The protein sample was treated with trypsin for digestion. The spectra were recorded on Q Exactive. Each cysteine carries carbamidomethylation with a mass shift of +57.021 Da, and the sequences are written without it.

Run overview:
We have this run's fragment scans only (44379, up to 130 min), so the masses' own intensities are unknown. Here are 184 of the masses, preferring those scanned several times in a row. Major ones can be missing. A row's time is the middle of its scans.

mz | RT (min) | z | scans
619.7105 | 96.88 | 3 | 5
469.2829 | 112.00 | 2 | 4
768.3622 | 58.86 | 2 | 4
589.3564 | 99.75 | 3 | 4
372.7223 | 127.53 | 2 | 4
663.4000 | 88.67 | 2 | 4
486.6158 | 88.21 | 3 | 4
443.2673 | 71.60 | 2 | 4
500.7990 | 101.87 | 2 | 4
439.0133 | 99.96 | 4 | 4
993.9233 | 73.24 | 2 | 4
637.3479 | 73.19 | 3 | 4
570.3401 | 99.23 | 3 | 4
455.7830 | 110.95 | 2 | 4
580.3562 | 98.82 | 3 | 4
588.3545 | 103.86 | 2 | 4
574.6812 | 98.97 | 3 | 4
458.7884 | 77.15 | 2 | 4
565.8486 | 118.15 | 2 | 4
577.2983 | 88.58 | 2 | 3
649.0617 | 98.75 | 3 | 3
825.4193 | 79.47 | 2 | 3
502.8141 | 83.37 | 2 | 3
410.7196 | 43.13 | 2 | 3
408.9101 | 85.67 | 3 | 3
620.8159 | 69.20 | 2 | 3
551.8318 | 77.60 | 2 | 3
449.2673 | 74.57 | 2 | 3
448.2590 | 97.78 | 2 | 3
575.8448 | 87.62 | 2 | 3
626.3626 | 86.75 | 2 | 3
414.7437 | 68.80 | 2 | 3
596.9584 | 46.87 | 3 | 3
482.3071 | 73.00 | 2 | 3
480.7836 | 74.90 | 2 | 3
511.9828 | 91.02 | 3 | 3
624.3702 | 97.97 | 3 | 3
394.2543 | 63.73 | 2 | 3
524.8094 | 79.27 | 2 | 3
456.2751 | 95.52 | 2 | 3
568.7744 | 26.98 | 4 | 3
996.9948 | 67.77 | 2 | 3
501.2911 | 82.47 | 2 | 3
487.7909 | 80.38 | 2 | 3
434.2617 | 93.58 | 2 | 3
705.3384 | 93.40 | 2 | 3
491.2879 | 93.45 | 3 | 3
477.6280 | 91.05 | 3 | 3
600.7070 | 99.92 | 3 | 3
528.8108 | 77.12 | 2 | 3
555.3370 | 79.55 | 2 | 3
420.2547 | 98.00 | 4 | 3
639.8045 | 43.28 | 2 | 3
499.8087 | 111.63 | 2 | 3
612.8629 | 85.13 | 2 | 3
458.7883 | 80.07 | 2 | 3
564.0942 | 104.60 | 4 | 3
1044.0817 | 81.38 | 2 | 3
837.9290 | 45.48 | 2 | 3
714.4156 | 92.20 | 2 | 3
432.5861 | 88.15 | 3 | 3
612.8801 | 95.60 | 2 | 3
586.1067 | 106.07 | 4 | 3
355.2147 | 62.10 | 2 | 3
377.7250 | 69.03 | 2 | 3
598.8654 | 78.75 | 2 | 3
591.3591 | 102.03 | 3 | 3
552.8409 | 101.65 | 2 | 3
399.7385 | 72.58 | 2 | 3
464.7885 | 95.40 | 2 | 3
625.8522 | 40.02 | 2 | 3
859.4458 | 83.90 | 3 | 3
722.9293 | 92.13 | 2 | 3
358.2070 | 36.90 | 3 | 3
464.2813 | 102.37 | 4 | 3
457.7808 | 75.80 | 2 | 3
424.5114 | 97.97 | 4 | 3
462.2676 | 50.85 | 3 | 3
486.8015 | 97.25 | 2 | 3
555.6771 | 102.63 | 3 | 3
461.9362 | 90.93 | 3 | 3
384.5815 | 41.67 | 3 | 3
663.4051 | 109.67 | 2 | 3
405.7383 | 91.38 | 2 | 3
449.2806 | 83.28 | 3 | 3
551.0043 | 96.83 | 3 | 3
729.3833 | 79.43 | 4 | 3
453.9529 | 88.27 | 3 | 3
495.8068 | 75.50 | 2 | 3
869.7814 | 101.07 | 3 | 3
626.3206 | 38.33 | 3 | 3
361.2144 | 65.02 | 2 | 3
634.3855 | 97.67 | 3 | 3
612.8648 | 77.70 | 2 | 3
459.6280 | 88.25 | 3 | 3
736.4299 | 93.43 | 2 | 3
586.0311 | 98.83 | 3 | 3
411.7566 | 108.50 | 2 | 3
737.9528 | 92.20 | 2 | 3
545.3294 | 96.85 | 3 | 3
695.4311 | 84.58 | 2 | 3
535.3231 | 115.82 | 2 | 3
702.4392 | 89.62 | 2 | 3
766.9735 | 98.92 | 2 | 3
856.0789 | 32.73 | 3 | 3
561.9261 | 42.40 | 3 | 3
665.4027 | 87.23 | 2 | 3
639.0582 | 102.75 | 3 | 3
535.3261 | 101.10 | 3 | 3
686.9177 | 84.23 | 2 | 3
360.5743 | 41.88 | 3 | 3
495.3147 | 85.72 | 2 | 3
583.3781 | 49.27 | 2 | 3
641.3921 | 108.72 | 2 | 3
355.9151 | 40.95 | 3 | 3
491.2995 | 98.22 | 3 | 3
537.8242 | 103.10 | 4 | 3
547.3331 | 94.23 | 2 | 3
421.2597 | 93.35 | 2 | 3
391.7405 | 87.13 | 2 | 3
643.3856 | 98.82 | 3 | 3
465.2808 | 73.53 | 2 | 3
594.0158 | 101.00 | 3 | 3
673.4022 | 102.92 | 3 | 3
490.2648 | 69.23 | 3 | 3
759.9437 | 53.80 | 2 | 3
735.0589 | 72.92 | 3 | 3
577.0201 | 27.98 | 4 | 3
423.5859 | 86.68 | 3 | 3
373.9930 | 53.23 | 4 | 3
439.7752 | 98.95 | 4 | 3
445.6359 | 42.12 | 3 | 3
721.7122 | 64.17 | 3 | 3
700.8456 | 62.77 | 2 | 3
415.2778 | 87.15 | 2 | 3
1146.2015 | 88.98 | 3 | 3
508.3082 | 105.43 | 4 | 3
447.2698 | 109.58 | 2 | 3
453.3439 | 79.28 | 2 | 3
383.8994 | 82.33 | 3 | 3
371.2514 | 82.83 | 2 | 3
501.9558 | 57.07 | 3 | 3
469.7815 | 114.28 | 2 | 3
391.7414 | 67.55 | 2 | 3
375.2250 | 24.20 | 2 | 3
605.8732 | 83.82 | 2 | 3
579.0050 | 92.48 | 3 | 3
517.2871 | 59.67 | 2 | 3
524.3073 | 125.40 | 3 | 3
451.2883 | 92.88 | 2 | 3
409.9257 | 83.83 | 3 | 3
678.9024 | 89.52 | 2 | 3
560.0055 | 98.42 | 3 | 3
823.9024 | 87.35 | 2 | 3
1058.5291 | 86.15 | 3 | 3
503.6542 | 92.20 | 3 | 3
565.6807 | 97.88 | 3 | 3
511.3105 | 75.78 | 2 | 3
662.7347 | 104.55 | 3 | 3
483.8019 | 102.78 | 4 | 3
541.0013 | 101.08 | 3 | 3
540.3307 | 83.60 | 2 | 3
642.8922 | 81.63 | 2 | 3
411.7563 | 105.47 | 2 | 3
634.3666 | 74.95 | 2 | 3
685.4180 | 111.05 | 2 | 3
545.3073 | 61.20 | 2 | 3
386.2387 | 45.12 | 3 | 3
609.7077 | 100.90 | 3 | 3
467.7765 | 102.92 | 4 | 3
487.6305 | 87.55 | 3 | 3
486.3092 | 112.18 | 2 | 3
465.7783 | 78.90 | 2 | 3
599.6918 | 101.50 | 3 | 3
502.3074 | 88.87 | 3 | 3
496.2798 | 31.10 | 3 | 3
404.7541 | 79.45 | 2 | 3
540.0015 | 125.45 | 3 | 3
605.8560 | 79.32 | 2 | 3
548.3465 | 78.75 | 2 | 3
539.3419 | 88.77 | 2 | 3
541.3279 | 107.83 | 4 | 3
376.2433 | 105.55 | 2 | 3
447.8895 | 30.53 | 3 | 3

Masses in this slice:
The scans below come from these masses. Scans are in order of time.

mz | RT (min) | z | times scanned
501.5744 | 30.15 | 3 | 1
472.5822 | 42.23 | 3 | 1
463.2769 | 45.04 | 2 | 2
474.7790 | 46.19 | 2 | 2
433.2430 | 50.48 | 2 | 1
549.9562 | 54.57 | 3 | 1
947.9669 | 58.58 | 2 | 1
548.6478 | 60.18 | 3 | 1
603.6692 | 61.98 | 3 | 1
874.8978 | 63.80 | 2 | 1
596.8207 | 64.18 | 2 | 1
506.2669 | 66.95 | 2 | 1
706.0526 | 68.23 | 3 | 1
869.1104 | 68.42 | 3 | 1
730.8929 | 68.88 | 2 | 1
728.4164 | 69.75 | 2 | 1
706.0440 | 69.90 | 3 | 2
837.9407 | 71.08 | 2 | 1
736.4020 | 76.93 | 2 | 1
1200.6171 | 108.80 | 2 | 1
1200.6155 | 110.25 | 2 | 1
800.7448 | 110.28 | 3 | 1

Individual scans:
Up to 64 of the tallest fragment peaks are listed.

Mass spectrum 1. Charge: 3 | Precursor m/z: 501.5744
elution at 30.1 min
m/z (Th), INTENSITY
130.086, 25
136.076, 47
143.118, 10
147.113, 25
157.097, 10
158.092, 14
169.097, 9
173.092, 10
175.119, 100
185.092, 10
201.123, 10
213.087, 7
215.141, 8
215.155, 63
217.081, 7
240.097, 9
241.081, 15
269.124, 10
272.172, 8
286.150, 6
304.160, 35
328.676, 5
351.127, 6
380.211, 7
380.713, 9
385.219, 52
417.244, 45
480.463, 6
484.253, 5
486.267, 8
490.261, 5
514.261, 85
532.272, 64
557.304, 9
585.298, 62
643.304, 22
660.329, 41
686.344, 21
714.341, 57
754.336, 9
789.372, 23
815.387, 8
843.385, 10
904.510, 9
Possible sequences:
  RLDEAEEQDIER (prob. 99%)
Ions assigned: y(1) at 175.119 | y(2) at 304.160 | y(3) at 417.244 | y(4) at 532.272 | y(5) at 660.329 | y(6) at 789.372 | b(3) at 385.219 | b(4) at 514.261 | b(5) at 585.298 | b(6) at 714.341 | b(7) at 843.385 | y(1)-NH3 at 158.092 | y(2)-H2O at 286.150 | y(5)-NH3 at 643.304 | a(4) at 486.267 | a(5) at 557.304 | a(6) at 686.344 | a(7) at 815.387

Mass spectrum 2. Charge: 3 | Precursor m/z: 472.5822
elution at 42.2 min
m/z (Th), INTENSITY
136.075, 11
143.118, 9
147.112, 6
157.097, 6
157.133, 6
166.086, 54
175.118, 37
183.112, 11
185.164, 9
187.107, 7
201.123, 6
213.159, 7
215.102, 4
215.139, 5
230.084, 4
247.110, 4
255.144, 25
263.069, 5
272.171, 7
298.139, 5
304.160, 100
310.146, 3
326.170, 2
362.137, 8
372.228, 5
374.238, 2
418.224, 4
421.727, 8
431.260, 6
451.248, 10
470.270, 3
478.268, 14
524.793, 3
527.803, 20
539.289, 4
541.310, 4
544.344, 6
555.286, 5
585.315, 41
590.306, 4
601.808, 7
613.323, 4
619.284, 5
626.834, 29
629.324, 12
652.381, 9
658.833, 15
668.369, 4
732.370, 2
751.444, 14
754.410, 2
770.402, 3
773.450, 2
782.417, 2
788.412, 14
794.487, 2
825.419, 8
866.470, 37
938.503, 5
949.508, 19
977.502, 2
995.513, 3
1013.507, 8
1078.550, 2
Possible sequences:
  VM(+15.99)DVLGRPIDER (prob. 99%)
Ions assigned: y(1) at 175.118 | y(2) at 304.160 | y(5) at 629.324 | y(7)++ at 421.727 | y(8)++ at 478.268 | y(9)++ at 527.803 | y(10)++ at 585.315 | y(11)++ at 658.833 | b(2) at 247.110 | b(3) at 362.137 | y(7)-NH3 at 825.419 | y(8)-NH3 at 938.503 | y(11)-CH4SO++ at 626.834 | b(2)-CH4SO at 183.112 | b(3)-CH4SO at 298.139 | prec-CH4SO+++ at 451.248 | internal VL-CO at 185.164 | internal DV-CO at 187.107 | internal VL at 213.159 | internal DV at 215.102 | internal M(+15.99)D at 263.069 | internal PID at 326.170

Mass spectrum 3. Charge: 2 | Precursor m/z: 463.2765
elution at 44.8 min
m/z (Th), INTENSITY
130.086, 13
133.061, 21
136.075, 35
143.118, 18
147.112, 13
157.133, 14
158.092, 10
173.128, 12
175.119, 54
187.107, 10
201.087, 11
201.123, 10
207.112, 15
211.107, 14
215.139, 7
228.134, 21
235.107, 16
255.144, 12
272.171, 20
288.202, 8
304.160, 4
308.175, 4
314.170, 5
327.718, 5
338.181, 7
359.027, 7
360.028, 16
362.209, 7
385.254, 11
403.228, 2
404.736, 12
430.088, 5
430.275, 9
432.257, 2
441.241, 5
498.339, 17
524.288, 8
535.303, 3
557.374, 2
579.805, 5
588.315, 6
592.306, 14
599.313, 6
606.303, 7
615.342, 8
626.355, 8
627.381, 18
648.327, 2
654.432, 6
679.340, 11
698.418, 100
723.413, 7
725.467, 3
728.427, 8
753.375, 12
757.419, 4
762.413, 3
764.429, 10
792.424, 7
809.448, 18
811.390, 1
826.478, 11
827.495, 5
Possible sequences:
  VQAELLPR (prob. 99%)
Ions assigned: y(1) at 175.119 | y(2) at 272.171 | y(3) at 385.254 | y(4) at 498.339 | y(5) at 627.381 | y(6) at 698.418 | y(7) at 826.478 | b(2) at 228.134 | y(1)-NH3 at 158.092 | y(2)-NH3 at 255.144 | y(7)-NH3 at 809.448 | y(7)-H2O++ at 404.736 | b(2)-NH3 at 211.107 | internal AE at 201.087 | internal AEL at 314.170

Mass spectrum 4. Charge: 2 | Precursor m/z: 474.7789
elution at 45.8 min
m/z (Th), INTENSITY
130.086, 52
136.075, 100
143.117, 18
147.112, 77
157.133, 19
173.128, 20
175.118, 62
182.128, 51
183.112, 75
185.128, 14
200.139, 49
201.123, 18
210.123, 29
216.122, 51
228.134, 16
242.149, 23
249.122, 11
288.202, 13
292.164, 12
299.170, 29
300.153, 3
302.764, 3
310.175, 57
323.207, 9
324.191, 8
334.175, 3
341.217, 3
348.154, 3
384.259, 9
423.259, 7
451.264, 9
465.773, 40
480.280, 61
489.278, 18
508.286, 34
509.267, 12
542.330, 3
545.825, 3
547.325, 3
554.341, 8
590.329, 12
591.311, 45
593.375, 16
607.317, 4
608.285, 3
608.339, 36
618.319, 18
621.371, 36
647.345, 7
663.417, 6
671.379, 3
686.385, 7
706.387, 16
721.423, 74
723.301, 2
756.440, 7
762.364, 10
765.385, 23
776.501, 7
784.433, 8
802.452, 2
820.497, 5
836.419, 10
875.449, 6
Possible sequences:
  QVLQGLYK (prob. 99%)
Ions assigned: y(1) at 147.112 | y(2) at 310.175 | y(3) at 423.259 | y(4) at 480.280 | y(5) at 608.339 | y(6) at 721.423 | y(7) at 820.497 | b(2) at 228.134 | b(3) at 341.217 | y(1)-NH3 at 130.086 | y(2)-H2O at 292.164 | y(5)-NH3 at 591.311 | b(2)-H2O at 210.123 | b(3)-H2O at 323.207 | b(3)-NH3 at 324.191 | b(4)-H2O at 451.264 | b(5)-H2O at 508.286 | b(5)-NH3 at 509.267 | b(6)-H2O at 621.371 | b(7)-H2O at 784.433 | a(2) at 200.139 | prec-H2O++ at 465.773 | internal LQ at 242.149 | internal LQG at 299.170 | internal GLY at 334.175 | imm Y at 136.075

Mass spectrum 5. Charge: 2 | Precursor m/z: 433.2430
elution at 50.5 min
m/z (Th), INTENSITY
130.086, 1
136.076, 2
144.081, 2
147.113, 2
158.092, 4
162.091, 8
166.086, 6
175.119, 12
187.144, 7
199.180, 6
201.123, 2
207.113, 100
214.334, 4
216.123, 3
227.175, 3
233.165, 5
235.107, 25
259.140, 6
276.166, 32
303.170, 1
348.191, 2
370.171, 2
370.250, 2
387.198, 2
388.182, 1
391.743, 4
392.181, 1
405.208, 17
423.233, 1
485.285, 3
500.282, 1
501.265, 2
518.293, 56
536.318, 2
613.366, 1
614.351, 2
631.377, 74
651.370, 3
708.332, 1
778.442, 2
Possible sequences:
  SFILETR (prob. 99%)
Ions assigned: y(1) at 175.119 | y(2) at 276.166 | y(3) at 405.208 | y(4) at 518.293 | y(5) at 631.377 | y(6) at 778.442 | b(2) at 235.107 | b(3) at 348.191 | y(1)-NH3 at 158.092 | y(2)-NH3 at 259.140 | y(3)-H2O at 387.198 | y(3)-NH3 at 388.182 | y(4)-H2O at 500.282 | y(4)-NH3 at 501.265 | y(5)-H2O at 613.366 | y(5)-NH3 at 614.351 | a(2) at 207.113 | internal IL-CO at 199.180 | internal IL at 227.175

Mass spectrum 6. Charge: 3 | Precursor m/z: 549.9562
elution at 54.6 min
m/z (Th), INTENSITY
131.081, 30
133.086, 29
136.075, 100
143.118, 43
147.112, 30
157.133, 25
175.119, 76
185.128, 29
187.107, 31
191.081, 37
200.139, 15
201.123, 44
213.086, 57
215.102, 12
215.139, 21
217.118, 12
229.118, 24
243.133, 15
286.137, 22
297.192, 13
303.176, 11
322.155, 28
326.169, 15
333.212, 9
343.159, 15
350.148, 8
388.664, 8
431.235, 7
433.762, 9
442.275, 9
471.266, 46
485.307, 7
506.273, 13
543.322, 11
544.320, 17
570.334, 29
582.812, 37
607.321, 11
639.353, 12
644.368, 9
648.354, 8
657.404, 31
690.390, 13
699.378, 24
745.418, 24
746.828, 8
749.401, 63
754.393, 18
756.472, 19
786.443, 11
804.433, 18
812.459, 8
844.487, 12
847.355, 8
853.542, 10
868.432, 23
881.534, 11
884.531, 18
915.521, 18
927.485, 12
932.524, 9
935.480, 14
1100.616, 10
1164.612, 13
Possible sequences:
  SAPDLPAKNFTAM(+15.99)LR (prob. 99%)
Ions assigned: y(1) at 175.119 | y(4) at 506.273 | y(5) at 607.321 | y(6) at 754.393 | y(7) at 868.432 | y(10) at 1164.612 | y(10)++ at 582.812 | y(11)++ at 639.353 | y(4)-CH4SO at 442.275 | y(5)-CH4SO at 543.322 | y(6)-CH4SO at 690.390 | y(7)-CH4SO at 804.433 | y(8)-CH4SO at 932.524 | y(10)-CH4SO at 1100.616 | a(2) at 131.081

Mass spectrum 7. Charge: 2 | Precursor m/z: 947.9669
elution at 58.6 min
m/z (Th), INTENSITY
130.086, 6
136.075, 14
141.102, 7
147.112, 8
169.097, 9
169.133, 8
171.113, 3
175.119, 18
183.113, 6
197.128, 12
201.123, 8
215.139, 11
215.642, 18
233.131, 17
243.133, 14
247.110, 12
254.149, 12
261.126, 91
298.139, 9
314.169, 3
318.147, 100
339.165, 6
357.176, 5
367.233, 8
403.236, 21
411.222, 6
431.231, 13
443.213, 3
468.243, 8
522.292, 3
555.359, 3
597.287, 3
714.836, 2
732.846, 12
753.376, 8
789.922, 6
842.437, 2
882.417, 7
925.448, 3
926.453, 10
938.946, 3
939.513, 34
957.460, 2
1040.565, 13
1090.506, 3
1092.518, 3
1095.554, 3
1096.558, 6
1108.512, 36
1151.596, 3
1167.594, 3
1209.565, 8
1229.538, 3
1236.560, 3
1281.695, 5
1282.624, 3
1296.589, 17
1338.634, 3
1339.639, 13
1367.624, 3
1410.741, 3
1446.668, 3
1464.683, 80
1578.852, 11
Possible sequences:
  M(+15.99)LGLPASTPEEGVESYAK (prob. 90%)
Ions assigned: y(1) at 147.112 | y(4) at 468.243 | y(5) at 597.287 | y(7) at 753.376 | y(8) at 882.417 | y(10) at 1108.512 | y(11) at 1209.565 | y(12) at 1296.589 | y(13) at 1367.624 | y(14) at 1464.683 | y(14)++ at 732.846 | b(2) at 261.126 | b(3) at 318.147 | b(4) at 431.231 | y(1)-NH3 at 130.086 | y(2)-NH3 at 201.123 | y(10)-H2O at 1090.506 | y(14)-H2O at 1446.668 | b(2)-CH4SO at 197.128 | b(3)-CH4SO at 254.149 | b(4)-CH4SO at 367.233 | a(2) at 233.131 | a(4) at 403.236 | prec-H2O++ at 938.946 | internal PA-CO at 141.102 | internal PA at 169.097 | internal LG at 171.113 | internal PAST at 357.176 | imm Y at 136.075

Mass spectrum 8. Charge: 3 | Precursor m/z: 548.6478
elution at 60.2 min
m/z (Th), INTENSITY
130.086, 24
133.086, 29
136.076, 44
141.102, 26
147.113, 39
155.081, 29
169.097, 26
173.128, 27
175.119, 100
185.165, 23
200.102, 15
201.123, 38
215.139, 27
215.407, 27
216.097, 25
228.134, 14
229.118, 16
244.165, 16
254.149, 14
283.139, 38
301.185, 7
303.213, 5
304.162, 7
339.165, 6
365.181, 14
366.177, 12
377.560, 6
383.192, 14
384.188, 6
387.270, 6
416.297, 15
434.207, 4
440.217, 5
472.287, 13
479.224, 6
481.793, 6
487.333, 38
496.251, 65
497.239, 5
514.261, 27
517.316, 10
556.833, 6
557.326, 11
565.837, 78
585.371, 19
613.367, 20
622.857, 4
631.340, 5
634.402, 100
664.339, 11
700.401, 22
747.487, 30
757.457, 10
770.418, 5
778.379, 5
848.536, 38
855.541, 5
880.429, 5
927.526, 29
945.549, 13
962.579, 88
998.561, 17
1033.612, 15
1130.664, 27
Possible sequences:
  QAVTNPANTLFAIKR (prob. 99%)
Ions assigned: y(1) at 175.119 | y(2) at 303.213 | y(3) at 416.297 | y(4) at 487.333 | y(5) at 634.402 | y(6) at 747.487 | y(7) at 848.536 | y(8) at 962.579 | y(8)++ at 481.793 | y(9) at 1033.612 | y(9)++ at 517.316 | y(10) at 1130.664 | y(10)++ at 565.837 | y(11)++ at 622.857 | b(2) at 200.102 | b(5) at 514.261 | y(8)-NH3 at 945.549 | y(10)-H2O++ at 556.833 | y(10)-NH3++ at 557.326 | b(4)-NH3 at 383.192 | b(5)-H2O at 496.251 | b(5)-NH3 at 497.239 | b(7)-H2O at 664.339 | b(8)-H2O at 778.379 | internal PA-CO at 141.102 | internal PA at 169.097 | internal VT-CO at 173.128 | internal VT at 201.123 | internal TL at 215.139 | internal TN at 216.097 | internal NPA at 283.139 | internal TNPA at 384.188

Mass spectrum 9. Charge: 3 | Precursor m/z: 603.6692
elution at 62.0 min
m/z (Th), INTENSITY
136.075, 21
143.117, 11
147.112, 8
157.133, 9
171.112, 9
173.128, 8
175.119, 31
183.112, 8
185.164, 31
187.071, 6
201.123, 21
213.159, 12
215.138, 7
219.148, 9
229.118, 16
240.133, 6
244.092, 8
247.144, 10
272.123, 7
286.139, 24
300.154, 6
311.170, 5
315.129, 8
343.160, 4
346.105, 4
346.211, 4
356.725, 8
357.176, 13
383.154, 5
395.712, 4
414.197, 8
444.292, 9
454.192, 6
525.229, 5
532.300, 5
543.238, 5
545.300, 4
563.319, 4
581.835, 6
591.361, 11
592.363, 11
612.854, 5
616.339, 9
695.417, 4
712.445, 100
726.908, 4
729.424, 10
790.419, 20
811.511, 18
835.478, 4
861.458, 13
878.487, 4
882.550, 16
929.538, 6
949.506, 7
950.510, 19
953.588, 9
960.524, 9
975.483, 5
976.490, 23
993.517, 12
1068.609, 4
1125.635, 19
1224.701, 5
Possible sequences:
  GDLAVEVGDAAVPALQKR (prob. 99%)
Ions assigned: y(1) at 175.119 | y(6) at 712.445 | y(6)++ at 356.725 | y(7) at 811.511 | y(8) at 882.550 | y(9) at 953.588 | y(10) at 1068.609 | y(11) at 1125.635 | y(11)++ at 563.319 | y(12) at 1224.701 | y(12)++ at 612.854 | y(14)++ at 726.908 | b(3) at 286.139 | b(4) at 357.176 | y(6)-NH3 at 695.417 | internal GDA at 244.092 | internal VGD at 272.123 | internal DLA at 300.154 | internal GDAA at 315.129 | internal VGDA at 343.160

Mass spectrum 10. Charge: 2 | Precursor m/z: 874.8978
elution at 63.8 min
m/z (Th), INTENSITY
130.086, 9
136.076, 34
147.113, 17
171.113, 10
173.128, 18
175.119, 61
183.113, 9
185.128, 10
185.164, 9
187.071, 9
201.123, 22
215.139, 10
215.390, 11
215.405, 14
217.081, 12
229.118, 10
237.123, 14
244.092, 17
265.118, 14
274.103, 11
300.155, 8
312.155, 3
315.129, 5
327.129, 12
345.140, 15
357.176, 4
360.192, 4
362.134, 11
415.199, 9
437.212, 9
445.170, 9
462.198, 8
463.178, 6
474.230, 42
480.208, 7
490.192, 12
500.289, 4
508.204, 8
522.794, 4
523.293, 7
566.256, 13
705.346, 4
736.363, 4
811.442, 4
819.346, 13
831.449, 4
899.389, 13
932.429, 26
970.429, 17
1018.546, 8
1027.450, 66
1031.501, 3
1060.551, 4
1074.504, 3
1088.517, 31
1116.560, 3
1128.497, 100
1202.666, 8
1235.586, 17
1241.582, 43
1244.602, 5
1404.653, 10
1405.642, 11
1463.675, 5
Possible sequences:
  AGDTYLTGAM(+31.99)GIEFDR (prob. 90%)
Ions assigned: y(1) at 175.119 | y(3) at 437.212 | y(4) at 566.256 | y(6) at 736.363 | y(7) at 899.389 | y(8) at 970.429 | y(9) at 1027.450 | y(10) at 1128.497 | y(11) at 1241.582 | y(12) at 1404.653 | b(3) at 244.092 | b(4) at 345.140 | b(5) at 508.204 | b(4)-H2O at 327.129 | b(5)-H2O at 490.192 | a(5) at 480.208 | internal GI at 171.113 | internal LT at 215.139 | internal DT at 217.081 | internal TY-CO at 237.123 | internal TY at 265.118 | internal GDT at 274.103 | internal GIE at 300.155 | imm Y at 136.076

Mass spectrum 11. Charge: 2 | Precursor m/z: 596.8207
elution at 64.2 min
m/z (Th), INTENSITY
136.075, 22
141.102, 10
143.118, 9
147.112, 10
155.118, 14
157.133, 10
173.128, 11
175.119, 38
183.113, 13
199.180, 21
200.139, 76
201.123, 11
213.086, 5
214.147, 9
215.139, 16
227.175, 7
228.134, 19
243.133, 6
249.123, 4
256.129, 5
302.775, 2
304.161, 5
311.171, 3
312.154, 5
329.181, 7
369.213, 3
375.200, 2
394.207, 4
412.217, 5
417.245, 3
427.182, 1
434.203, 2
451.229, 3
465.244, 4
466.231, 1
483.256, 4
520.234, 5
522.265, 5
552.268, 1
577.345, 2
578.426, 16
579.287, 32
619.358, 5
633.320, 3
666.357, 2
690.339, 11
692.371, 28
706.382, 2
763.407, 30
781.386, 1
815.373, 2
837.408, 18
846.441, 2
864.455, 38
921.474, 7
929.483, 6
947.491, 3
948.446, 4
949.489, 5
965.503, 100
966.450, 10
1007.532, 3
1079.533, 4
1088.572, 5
Possible sequences:
  NITTALGAFER (prob. 99%)
Ions assigned: y(1) at 175.119 | y(2) at 304.161 | y(3) at 451.229 | y(4) at 522.265 | y(5) at 579.287 | y(6) at 692.371 | y(7) at 763.407 | y(8) at 864.455 | y(9) at 965.503 | y(9)++ at 483.256 | b(2) at 228.134 | b(3) at 329.181 | y(3)-NH3 at 434.203 | y(8)-H2O at 846.441 | y(9)-H2O at 947.491 | b(3)-H2O at 311.171 | b(3)-NH3 at 312.154 | b(4)-H2O at 412.217 | a(2) at 200.139 | internal IT at 215.139

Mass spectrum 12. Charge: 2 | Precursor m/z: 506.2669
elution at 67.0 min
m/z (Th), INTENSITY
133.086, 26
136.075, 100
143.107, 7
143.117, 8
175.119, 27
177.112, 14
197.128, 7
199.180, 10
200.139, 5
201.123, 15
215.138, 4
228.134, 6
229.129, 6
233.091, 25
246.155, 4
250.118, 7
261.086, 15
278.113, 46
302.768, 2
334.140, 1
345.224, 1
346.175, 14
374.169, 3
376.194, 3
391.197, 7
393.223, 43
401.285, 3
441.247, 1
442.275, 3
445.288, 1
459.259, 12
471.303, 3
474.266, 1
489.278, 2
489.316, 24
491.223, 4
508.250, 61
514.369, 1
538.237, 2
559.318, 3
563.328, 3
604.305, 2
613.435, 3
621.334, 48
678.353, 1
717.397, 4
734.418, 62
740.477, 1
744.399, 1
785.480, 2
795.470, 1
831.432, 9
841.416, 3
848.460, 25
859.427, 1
Possible sequences:
  YNLIDFAR (prob. 99%)
Ions assigned: y(1) at 175.119 | y(2) at 246.155 | y(3) at 393.223 | y(4) at 508.250 | y(5) at 621.334 | y(6) at 734.418 | y(7) at 848.460 | b(2) at 278.113 | b(3) at 391.197 | y(2)-NH3 at 229.129 | y(3)-NH3 at 376.194 | y(4)-NH3 at 491.223 | y(5)-NH3 at 604.305 | y(6)-NH3 at 717.397 | y(7)-NH3 at 831.432 | b(2)-NH3 at 261.086 | b(3)-NH3 at 374.169 | a(2) at 250.118 | internal NL-CO at 200.139 | internal NL at 228.134 | internal DFA at 334.140 | imm Y at 136.075

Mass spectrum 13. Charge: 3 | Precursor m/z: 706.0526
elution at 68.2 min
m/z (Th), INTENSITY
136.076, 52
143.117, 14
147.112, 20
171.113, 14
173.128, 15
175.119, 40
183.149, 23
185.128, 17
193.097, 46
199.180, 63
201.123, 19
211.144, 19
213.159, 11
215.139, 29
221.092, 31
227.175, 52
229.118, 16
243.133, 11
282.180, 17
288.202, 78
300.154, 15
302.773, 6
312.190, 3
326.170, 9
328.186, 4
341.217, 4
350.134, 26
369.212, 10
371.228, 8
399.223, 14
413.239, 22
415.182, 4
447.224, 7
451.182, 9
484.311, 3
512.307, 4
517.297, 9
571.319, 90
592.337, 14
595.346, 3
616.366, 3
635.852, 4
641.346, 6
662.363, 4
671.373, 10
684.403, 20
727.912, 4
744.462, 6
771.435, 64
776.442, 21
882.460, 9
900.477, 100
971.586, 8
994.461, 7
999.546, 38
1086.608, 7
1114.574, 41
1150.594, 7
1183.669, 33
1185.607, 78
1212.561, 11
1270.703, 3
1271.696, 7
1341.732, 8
Possible sequences:
  GYEITPLASPNDIKVGELAK picked at isotope +1 (prob. 98%)
Ions assigned: y(1) at 147.112 | y(5) at 517.297 | y(6) at 616.366 | y(7) at 744.462 | y(10) at 1086.608 | y(11) at 1183.669 | y(11)++ at 592.337 | y(12) at 1270.703 | y(12)++ at 635.852 | y(13) at 1341.732 | y(13)++ at 671.373 | y(14)++ at 727.912 | y(15)++ at 776.442 | b(2) at 221.092 | b(3) at 350.134 | y(2)-NH3 at 201.123 | y(13)-H2O++ at 662.363 | a(2) at 193.097 | internal PLA at 282.180 | internal GEL at 300.154 | internal ITP at 312.190 | internal PLAS at 369.212 | internal VGEL at 399.223 | imm Y at 136.076 | y(12) isotope at 1271.696

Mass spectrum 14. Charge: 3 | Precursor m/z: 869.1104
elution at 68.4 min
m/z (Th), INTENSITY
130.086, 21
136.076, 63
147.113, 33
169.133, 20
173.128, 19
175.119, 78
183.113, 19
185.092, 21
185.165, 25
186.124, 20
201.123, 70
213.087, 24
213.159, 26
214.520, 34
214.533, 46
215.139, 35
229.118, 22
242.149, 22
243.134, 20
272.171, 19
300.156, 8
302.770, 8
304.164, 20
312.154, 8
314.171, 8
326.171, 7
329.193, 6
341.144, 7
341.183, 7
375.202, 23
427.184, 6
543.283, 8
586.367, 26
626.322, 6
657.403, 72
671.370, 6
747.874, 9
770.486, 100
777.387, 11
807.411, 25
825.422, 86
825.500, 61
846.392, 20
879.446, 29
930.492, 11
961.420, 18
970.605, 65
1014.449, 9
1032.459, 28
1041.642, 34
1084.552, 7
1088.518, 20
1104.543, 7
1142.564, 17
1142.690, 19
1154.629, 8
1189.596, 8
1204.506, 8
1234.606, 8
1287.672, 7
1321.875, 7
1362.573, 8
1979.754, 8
Possible sequences:
  EVASRTSDN(+0.98)AGDGTTTATVLAQAIVR (prob. 99%)
Ions assigned: y(1) at 175.119 | y(5) at 586.367 | y(6) at 657.403 | y(7) at 770.486 | y(9) at 970.605 | y(10) at 1041.642 | y(11) at 1142.690 | b(2) at 229.118 | b(3) at 300.156 | b(5) at 543.283 | b(8) at 846.392 | b(9) at 961.420 | b(10) at 1032.459 | b(12) at 1204.506 | b(14) at 1362.573 | b(6)-H2O at 626.322 | b(10)-H2O at 1014.449 | a(2) at 201.123

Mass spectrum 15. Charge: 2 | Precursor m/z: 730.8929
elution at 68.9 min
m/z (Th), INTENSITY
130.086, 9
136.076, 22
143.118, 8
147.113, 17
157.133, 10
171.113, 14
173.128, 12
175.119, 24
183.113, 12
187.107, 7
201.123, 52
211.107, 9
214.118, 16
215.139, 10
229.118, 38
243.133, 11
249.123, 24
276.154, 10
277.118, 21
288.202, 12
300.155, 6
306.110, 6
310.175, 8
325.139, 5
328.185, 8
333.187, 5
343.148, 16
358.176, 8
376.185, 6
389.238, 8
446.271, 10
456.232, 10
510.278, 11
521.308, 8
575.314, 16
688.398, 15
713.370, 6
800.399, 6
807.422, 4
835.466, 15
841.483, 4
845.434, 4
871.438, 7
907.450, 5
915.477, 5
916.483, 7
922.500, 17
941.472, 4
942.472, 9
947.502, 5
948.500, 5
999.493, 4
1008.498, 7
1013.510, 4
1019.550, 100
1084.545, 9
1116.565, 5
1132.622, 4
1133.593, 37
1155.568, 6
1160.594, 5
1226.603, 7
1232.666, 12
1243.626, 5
Possible sequences:
  EVVNPSFIELTGR (prob. 99%)
Ions assigned: y(1) at 175.119 | y(3) at 333.187 | y(4) at 446.271 | y(5) at 575.314 | y(6) at 688.398 | y(7) at 835.466 | y(8) at 922.500 | y(9) at 1019.550 | y(9)++ at 510.278 | y(10) at 1133.593 | y(11) at 1232.666 | b(2) at 229.118 | b(3) at 328.185 | y(10)-NH3 at 1116.565 | b(2)-H2O at 211.107 | b(3)-H2O at 310.175 | a(2) at 201.123 | internal VN at 214.118 | internal LT at 215.139 | internal IE at 243.133

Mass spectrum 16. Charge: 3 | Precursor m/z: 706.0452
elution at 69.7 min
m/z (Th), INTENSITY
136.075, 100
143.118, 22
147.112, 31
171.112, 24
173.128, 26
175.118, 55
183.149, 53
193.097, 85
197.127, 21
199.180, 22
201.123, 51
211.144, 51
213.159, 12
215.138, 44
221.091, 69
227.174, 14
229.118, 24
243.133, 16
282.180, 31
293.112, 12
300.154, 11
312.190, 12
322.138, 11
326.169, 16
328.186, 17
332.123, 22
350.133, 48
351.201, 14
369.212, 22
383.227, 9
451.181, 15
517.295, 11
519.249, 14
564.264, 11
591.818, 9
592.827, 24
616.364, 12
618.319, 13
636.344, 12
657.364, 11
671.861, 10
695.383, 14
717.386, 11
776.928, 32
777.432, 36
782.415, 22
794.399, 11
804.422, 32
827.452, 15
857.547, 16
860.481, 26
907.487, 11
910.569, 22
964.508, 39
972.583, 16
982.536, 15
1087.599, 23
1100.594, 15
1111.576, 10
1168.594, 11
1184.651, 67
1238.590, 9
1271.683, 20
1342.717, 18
Possible sequences:
  GYEITPLASPN(+0.98)DIKVGELAK (prob. 98%)
Ions assigned: y(1) at 147.112 | y(5) at 517.295 | y(6) at 616.364 | y(8) at 857.547 | y(10) at 1087.599 | y(11) at 1184.651 | y(11)++ at 592.827 | y(12) at 1271.683 | y(12)++ at 636.344 | y(13) at 1342.717 | y(13)++ at 671.861 | y(15)++ at 776.928 | y(16)++ at 827.452 | b(2) at 221.091 | b(3) at 350.133 | b(5) at 564.264 | y(2)-NH3 at 201.123 | b(3)-H2O at 332.123 | a(2) at 193.097 | a(3) at 322.138 | internal PL-CO at 183.149 | internal IT-H2O at 197.127 | internal PL at 211.144 | internal IT at 215.138 | internal DI at 229.118 | internal EI at 243.133 | internal PLA at 282.180 | internal YE at 293.112 | internal GEL at 300.154 | internal ITP at 312.190 | internal PLAS at 369.212 | internal TPLA at 383.227 | imm Y at 136.075 | y(15)++ isotope at 777.432

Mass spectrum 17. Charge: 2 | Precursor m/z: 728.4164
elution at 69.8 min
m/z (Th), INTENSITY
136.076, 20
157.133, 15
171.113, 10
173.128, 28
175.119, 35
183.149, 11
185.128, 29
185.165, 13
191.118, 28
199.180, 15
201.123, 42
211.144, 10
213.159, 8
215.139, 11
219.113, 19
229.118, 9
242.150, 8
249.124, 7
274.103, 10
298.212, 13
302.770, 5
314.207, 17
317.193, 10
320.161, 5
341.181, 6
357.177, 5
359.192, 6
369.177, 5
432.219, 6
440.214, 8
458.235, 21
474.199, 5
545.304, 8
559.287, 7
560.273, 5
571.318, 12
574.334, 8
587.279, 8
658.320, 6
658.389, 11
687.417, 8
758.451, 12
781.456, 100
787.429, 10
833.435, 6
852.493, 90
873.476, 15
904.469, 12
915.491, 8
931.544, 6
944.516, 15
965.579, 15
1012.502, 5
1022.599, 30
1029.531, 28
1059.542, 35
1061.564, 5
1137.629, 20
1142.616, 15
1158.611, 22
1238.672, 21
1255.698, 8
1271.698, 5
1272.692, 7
Possible sequences:
  IAIVDADALQASIR (prob. 99%)
Ions assigned: y(1) at 175.119 | y(5) at 574.334 | y(6) at 687.417 | y(7) at 758.451 | y(8) at 873.476 | y(9) at 944.516 | y(10) at 1059.542 | y(11) at 1158.611 | y(12) at 1271.698 | b(2) at 185.128 | b(3) at 298.212 | a(2) at 157.133 | y(12) isotope at 1272.692

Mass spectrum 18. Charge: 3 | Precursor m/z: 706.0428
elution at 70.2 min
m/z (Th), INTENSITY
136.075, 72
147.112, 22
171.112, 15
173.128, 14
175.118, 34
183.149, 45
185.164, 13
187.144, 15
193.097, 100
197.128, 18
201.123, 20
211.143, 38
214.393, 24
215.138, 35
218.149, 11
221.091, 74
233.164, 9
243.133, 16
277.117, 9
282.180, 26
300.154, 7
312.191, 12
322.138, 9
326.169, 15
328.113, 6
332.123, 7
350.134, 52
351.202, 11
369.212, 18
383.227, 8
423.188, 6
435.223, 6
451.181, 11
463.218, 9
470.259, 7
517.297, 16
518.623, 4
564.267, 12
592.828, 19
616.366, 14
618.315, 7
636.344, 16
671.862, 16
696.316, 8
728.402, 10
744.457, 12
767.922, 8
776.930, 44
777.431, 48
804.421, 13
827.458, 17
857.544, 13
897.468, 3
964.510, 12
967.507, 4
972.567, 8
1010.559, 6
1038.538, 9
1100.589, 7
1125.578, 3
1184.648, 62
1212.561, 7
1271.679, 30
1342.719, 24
Same precursor as scan 16. Recurring here: that scan's y(11), y(11)++, y(12), y(12)++, y(13), y(13)++, y(15)++ and y(16)++.
Possible sequences:
  GYEITPLASPN(+0.98)DIKVGELAK (prob. 95%)
Ions assigned: y(1) at 147.112 | y(2) at 218.149 | y(5) at 517.297 | y(6) at 616.366 | y(7) at 744.457 | y(8) at 857.544 | y(9) at 972.567 | y(11) at 1184.648 | y(11)++ at 592.828 | y(12) at 1271.679 | y(12)++ at 636.344 | y(13) at 1342.719 | y(13)++ at 671.862 | y(14)++ at 728.402 | y(15)++ at 776.930 | y(16)++ at 827.458 | b(2) at 221.091 | b(3) at 350.134 | b(4) at 463.218 | b(5) at 564.267 | y(2)-NH3 at 201.123 | y(15)-H2O++ at 767.922 | b(3)-H2O at 332.123 | a(2) at 193.097 | a(3) at 322.138 | a(4) at 435.223 | internal PL-CO at 183.149 | internal IT-CO at 187.144 | internal IT-H2O at 197.128 | internal PL at 211.143 | internal IT at 215.138 | internal EI at 243.133 | internal PLA at 282.180 | internal GEL at 300.154 | internal ITP at 312.191 | internal PN(+0.98)D at 328.113 | internal PLAS at 369.212 | internal TPLA at 383.227 | imm Y at 136.075 | y(15)++ isotope at 777.431

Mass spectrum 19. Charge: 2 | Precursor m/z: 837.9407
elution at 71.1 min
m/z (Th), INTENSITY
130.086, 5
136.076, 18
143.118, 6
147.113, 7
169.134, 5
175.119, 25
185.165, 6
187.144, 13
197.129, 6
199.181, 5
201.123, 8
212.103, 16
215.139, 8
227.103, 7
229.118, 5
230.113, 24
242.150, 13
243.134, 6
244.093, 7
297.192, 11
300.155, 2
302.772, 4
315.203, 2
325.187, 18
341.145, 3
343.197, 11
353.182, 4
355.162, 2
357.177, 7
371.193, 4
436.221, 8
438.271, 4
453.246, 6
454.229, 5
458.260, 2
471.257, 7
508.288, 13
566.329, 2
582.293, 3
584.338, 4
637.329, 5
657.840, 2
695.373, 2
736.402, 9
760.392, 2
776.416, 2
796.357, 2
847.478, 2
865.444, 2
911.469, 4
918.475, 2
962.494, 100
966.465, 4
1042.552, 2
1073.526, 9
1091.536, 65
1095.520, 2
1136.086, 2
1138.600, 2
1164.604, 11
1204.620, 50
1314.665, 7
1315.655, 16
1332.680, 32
Possible sequences:
  GATIQIEPEVEGYLR (prob. 99%)
Ions assigned: y(1) at 175.119 | y(4) at 508.288 | y(5) at 637.329 | y(6) at 736.402 | y(7) at 865.444 | y(8) at 962.494 | y(9) at 1091.536 | y(10) at 1204.620 | y(11) at 1332.680 | b(3) at 230.113 | b(4) at 343.197 | b(5) at 471.257 | b(6) at 584.338 | y(9)-H2O at 1073.526 | y(11)-H2O at 1314.665 | y(11)-NH3 at 1315.655 | y(11)-H2O++ at 657.840 | b(3)-H2O at 212.103 | b(4)-H2O at 325.187 | b(5)-H2O at 453.246 | b(5)-NH3 at 454.229 | b(6)-H2O at 566.329 | b(7)-H2O at 695.373 | a(4) at 315.203 | internal TI-CO at 187.144 | internal TI-H2O at 197.129 | internal EV-CO at 201.123 | internal TI at 215.139 | internal EP at 227.103 | internal EV at 229.118 | internal IQ at 242.150 | internal IE at 243.134 | internal QIE-H2O at 353.182 | internal QIE at 371.193 | imm Y at 136.076

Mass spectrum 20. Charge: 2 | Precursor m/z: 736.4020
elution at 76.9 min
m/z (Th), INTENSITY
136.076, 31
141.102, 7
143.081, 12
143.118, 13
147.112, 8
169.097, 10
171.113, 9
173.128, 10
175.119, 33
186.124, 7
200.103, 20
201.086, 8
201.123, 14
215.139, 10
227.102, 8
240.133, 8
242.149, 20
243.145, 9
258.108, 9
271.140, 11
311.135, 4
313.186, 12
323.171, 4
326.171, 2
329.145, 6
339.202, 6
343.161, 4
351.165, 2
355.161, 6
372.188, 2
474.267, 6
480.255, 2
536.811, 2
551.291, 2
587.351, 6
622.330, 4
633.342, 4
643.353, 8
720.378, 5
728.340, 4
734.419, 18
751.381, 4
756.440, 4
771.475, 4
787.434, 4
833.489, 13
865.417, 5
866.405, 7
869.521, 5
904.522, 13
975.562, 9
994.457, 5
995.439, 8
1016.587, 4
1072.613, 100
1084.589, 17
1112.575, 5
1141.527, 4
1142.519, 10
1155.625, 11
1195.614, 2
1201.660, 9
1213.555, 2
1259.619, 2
Possible sequences:
  AAGAEPAAVFIALDR (prob. 99%)
Ions assigned: y(1) at 175.119 | y(4) at 474.267 | y(5) at 587.351 | y(6) at 734.419 | y(7) at 833.489 | y(8) at 904.522 | y(9) at 975.562 | y(10) at 1072.613 | y(10)++ at 536.811 | y(11) at 1201.660 | b(2) at 143.081 | b(3) at 200.103 | b(4) at 271.140 | a(4) at 243.145 | internal PA-CO at 141.102 | internal AV-CO at 143.118 | internal PA at 169.097 | internal AV at 171.113 | internal AE at 201.086 | internal EP at 227.102 | internal PAA at 240.133 | internal AAV at 242.149 | internal GAE at 258.108 | internal AGAE at 329.145 | internal PAAV at 339.202 | internal GAEP at 355.161

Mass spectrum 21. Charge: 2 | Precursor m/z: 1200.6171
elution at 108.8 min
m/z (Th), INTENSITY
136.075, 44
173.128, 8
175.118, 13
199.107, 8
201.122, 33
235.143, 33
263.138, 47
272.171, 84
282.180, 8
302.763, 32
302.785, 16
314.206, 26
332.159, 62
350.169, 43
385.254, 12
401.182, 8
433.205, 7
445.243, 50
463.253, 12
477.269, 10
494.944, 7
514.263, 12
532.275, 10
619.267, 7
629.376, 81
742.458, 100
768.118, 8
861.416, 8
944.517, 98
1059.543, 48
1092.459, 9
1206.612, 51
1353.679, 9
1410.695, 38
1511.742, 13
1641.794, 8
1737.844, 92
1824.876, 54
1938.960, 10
Possible sequences:
  YVSLLSPETGFFDSDLPFIPR (prob. 99%)
Ions assigned: y(1) at 175.118 | y(2) at 272.171 | y(3) at 385.254 | y(5) at 629.376 | y(6) at 742.458 | y(8) at 944.517 | y(9) at 1059.543 | y(10) at 1206.612 | y(11) at 1353.679 | y(12) at 1410.695 | y(13) at 1511.742 | y(15) at 1737.844 | y(16) at 1824.876 | b(2) at 263.138 | b(3) at 350.169 | b(4) at 463.253 | b(3)-H2O at 332.159 | b(4)-H2O at 445.243 | a(2) at 235.143 | internal SL-CO at 173.128 | internal SL at 201.122 | internal SLL at 314.206 | imm Y at 136.075

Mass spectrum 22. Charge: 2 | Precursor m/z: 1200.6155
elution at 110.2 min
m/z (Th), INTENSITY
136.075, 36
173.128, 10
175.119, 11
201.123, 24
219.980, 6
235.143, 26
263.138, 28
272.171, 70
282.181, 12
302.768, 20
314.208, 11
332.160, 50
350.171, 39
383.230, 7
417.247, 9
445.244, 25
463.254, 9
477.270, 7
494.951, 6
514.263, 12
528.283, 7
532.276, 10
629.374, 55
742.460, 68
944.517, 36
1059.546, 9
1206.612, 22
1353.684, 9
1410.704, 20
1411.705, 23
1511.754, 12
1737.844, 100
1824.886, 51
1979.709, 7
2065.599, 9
Same precursor as scan 21. Recurring here: that scan's y(8), y(9), y(10), y(11), y(12), y(13), y(15) and y(16).
Possible sequences:
  YVSLLSPETGFFDSDLPFIPR (prob. 99%)
Ions assigned: y(1) at 175.119 | y(2) at 272.171 | y(5) at 629.374 | y(6) at 742.460 | y(8) at 944.517 | y(9) at 1059.546 | y(10) at 1206.612 | y(11) at 1353.684 | y(12) at 1410.704 | y(13) at 1511.754 | y(15) at 1737.844 | y(16) at 1824.886 | b(2) at 263.138 | b(3) at 350.171 | b(4) at 463.254 | b(3)-H2O at 332.160 | b(4)-H2O at 445.244 | a(2) at 235.143 | internal SL-CO at 173.128 | internal SL at 201.123 | internal SLL at 314.208 | imm Y at 136.075 | y(12) isotope at 1411.705

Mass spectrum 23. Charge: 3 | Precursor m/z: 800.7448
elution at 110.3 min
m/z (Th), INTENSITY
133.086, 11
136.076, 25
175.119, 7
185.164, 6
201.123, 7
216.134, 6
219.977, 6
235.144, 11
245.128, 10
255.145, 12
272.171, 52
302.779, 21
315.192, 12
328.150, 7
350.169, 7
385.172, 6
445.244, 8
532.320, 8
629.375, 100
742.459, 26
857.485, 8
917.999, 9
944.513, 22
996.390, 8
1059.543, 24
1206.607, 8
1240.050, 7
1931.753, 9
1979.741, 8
The same neutral mass as scan 22, in a different charge state and at about the same time. Shared peaks include scan 22's b(3), y(1), y(2), y(5), y(6), y(8), y(9) and y(10).
Possible sequences:
  YVSLLSPETGFFDSDLPFIPR (prob. 99%)
Ions assigned: y(1) at 175.119 | y(2) at 272.171 | y(4) at 532.320 | y(5) at 629.375 | y(5)++ at 315.192 | y(6) at 742.459 | y(7) at 857.485 | y(8) at 944.513 | y(9) at 1059.543 | y(10) at 1206.607 | b(3) at 350.169 | y(2)-NH3 at 255.145 | b(2)-H2O at 245.128 | b(4)-H2O at 445.244 | a(2) at 235.144 | internal SL at 201.123 | internal PET at 328.150 | internal PETG at 385.172 | imm Y at 136.076

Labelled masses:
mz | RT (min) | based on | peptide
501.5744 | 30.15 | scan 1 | RLDEAEEQDIER
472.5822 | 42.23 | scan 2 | VM(+15.99)DVLGRPIDER
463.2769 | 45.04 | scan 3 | VQAELLPR
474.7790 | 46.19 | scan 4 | QVLQGLYK
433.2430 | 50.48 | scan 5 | SFILETR
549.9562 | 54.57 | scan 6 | SAPDLPAKNFTAM(+15.99)LR
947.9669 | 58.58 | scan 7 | M(+15.99)LGLPASTPEEGVESYAK
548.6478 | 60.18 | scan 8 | QAVTNPANTLFAIKR
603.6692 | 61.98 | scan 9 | GDLAVEVGDAAVPALQKR
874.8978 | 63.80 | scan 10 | AGDTYLTGAM(+31.99)GIEFDR
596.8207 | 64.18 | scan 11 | NITTALGAFER
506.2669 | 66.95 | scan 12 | YNLIDFAR
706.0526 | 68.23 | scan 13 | GYEITPLASPNDIKVGELAK picked at isotope +1
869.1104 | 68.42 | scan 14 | EVASRTSDN(+0.98)AGDGTTTATVLAQAIVR
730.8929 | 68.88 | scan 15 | EVVNPSFIELTGR
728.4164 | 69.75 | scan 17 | IAIVDADALQASIR
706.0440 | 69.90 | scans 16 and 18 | GYEITPLASPN(+0.98)DIKVGELAK
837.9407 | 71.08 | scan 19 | GATIQIEPEVEGYLR
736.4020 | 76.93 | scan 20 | AAGAEPAAVFIALDR
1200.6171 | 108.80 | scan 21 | YVSLLSPETGFFDSDLPFIPR
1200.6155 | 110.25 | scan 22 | YVSLLSPETGFFDSDLPFIPR
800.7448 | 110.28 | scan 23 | YVSLLSPETGFFDSDLPFIPR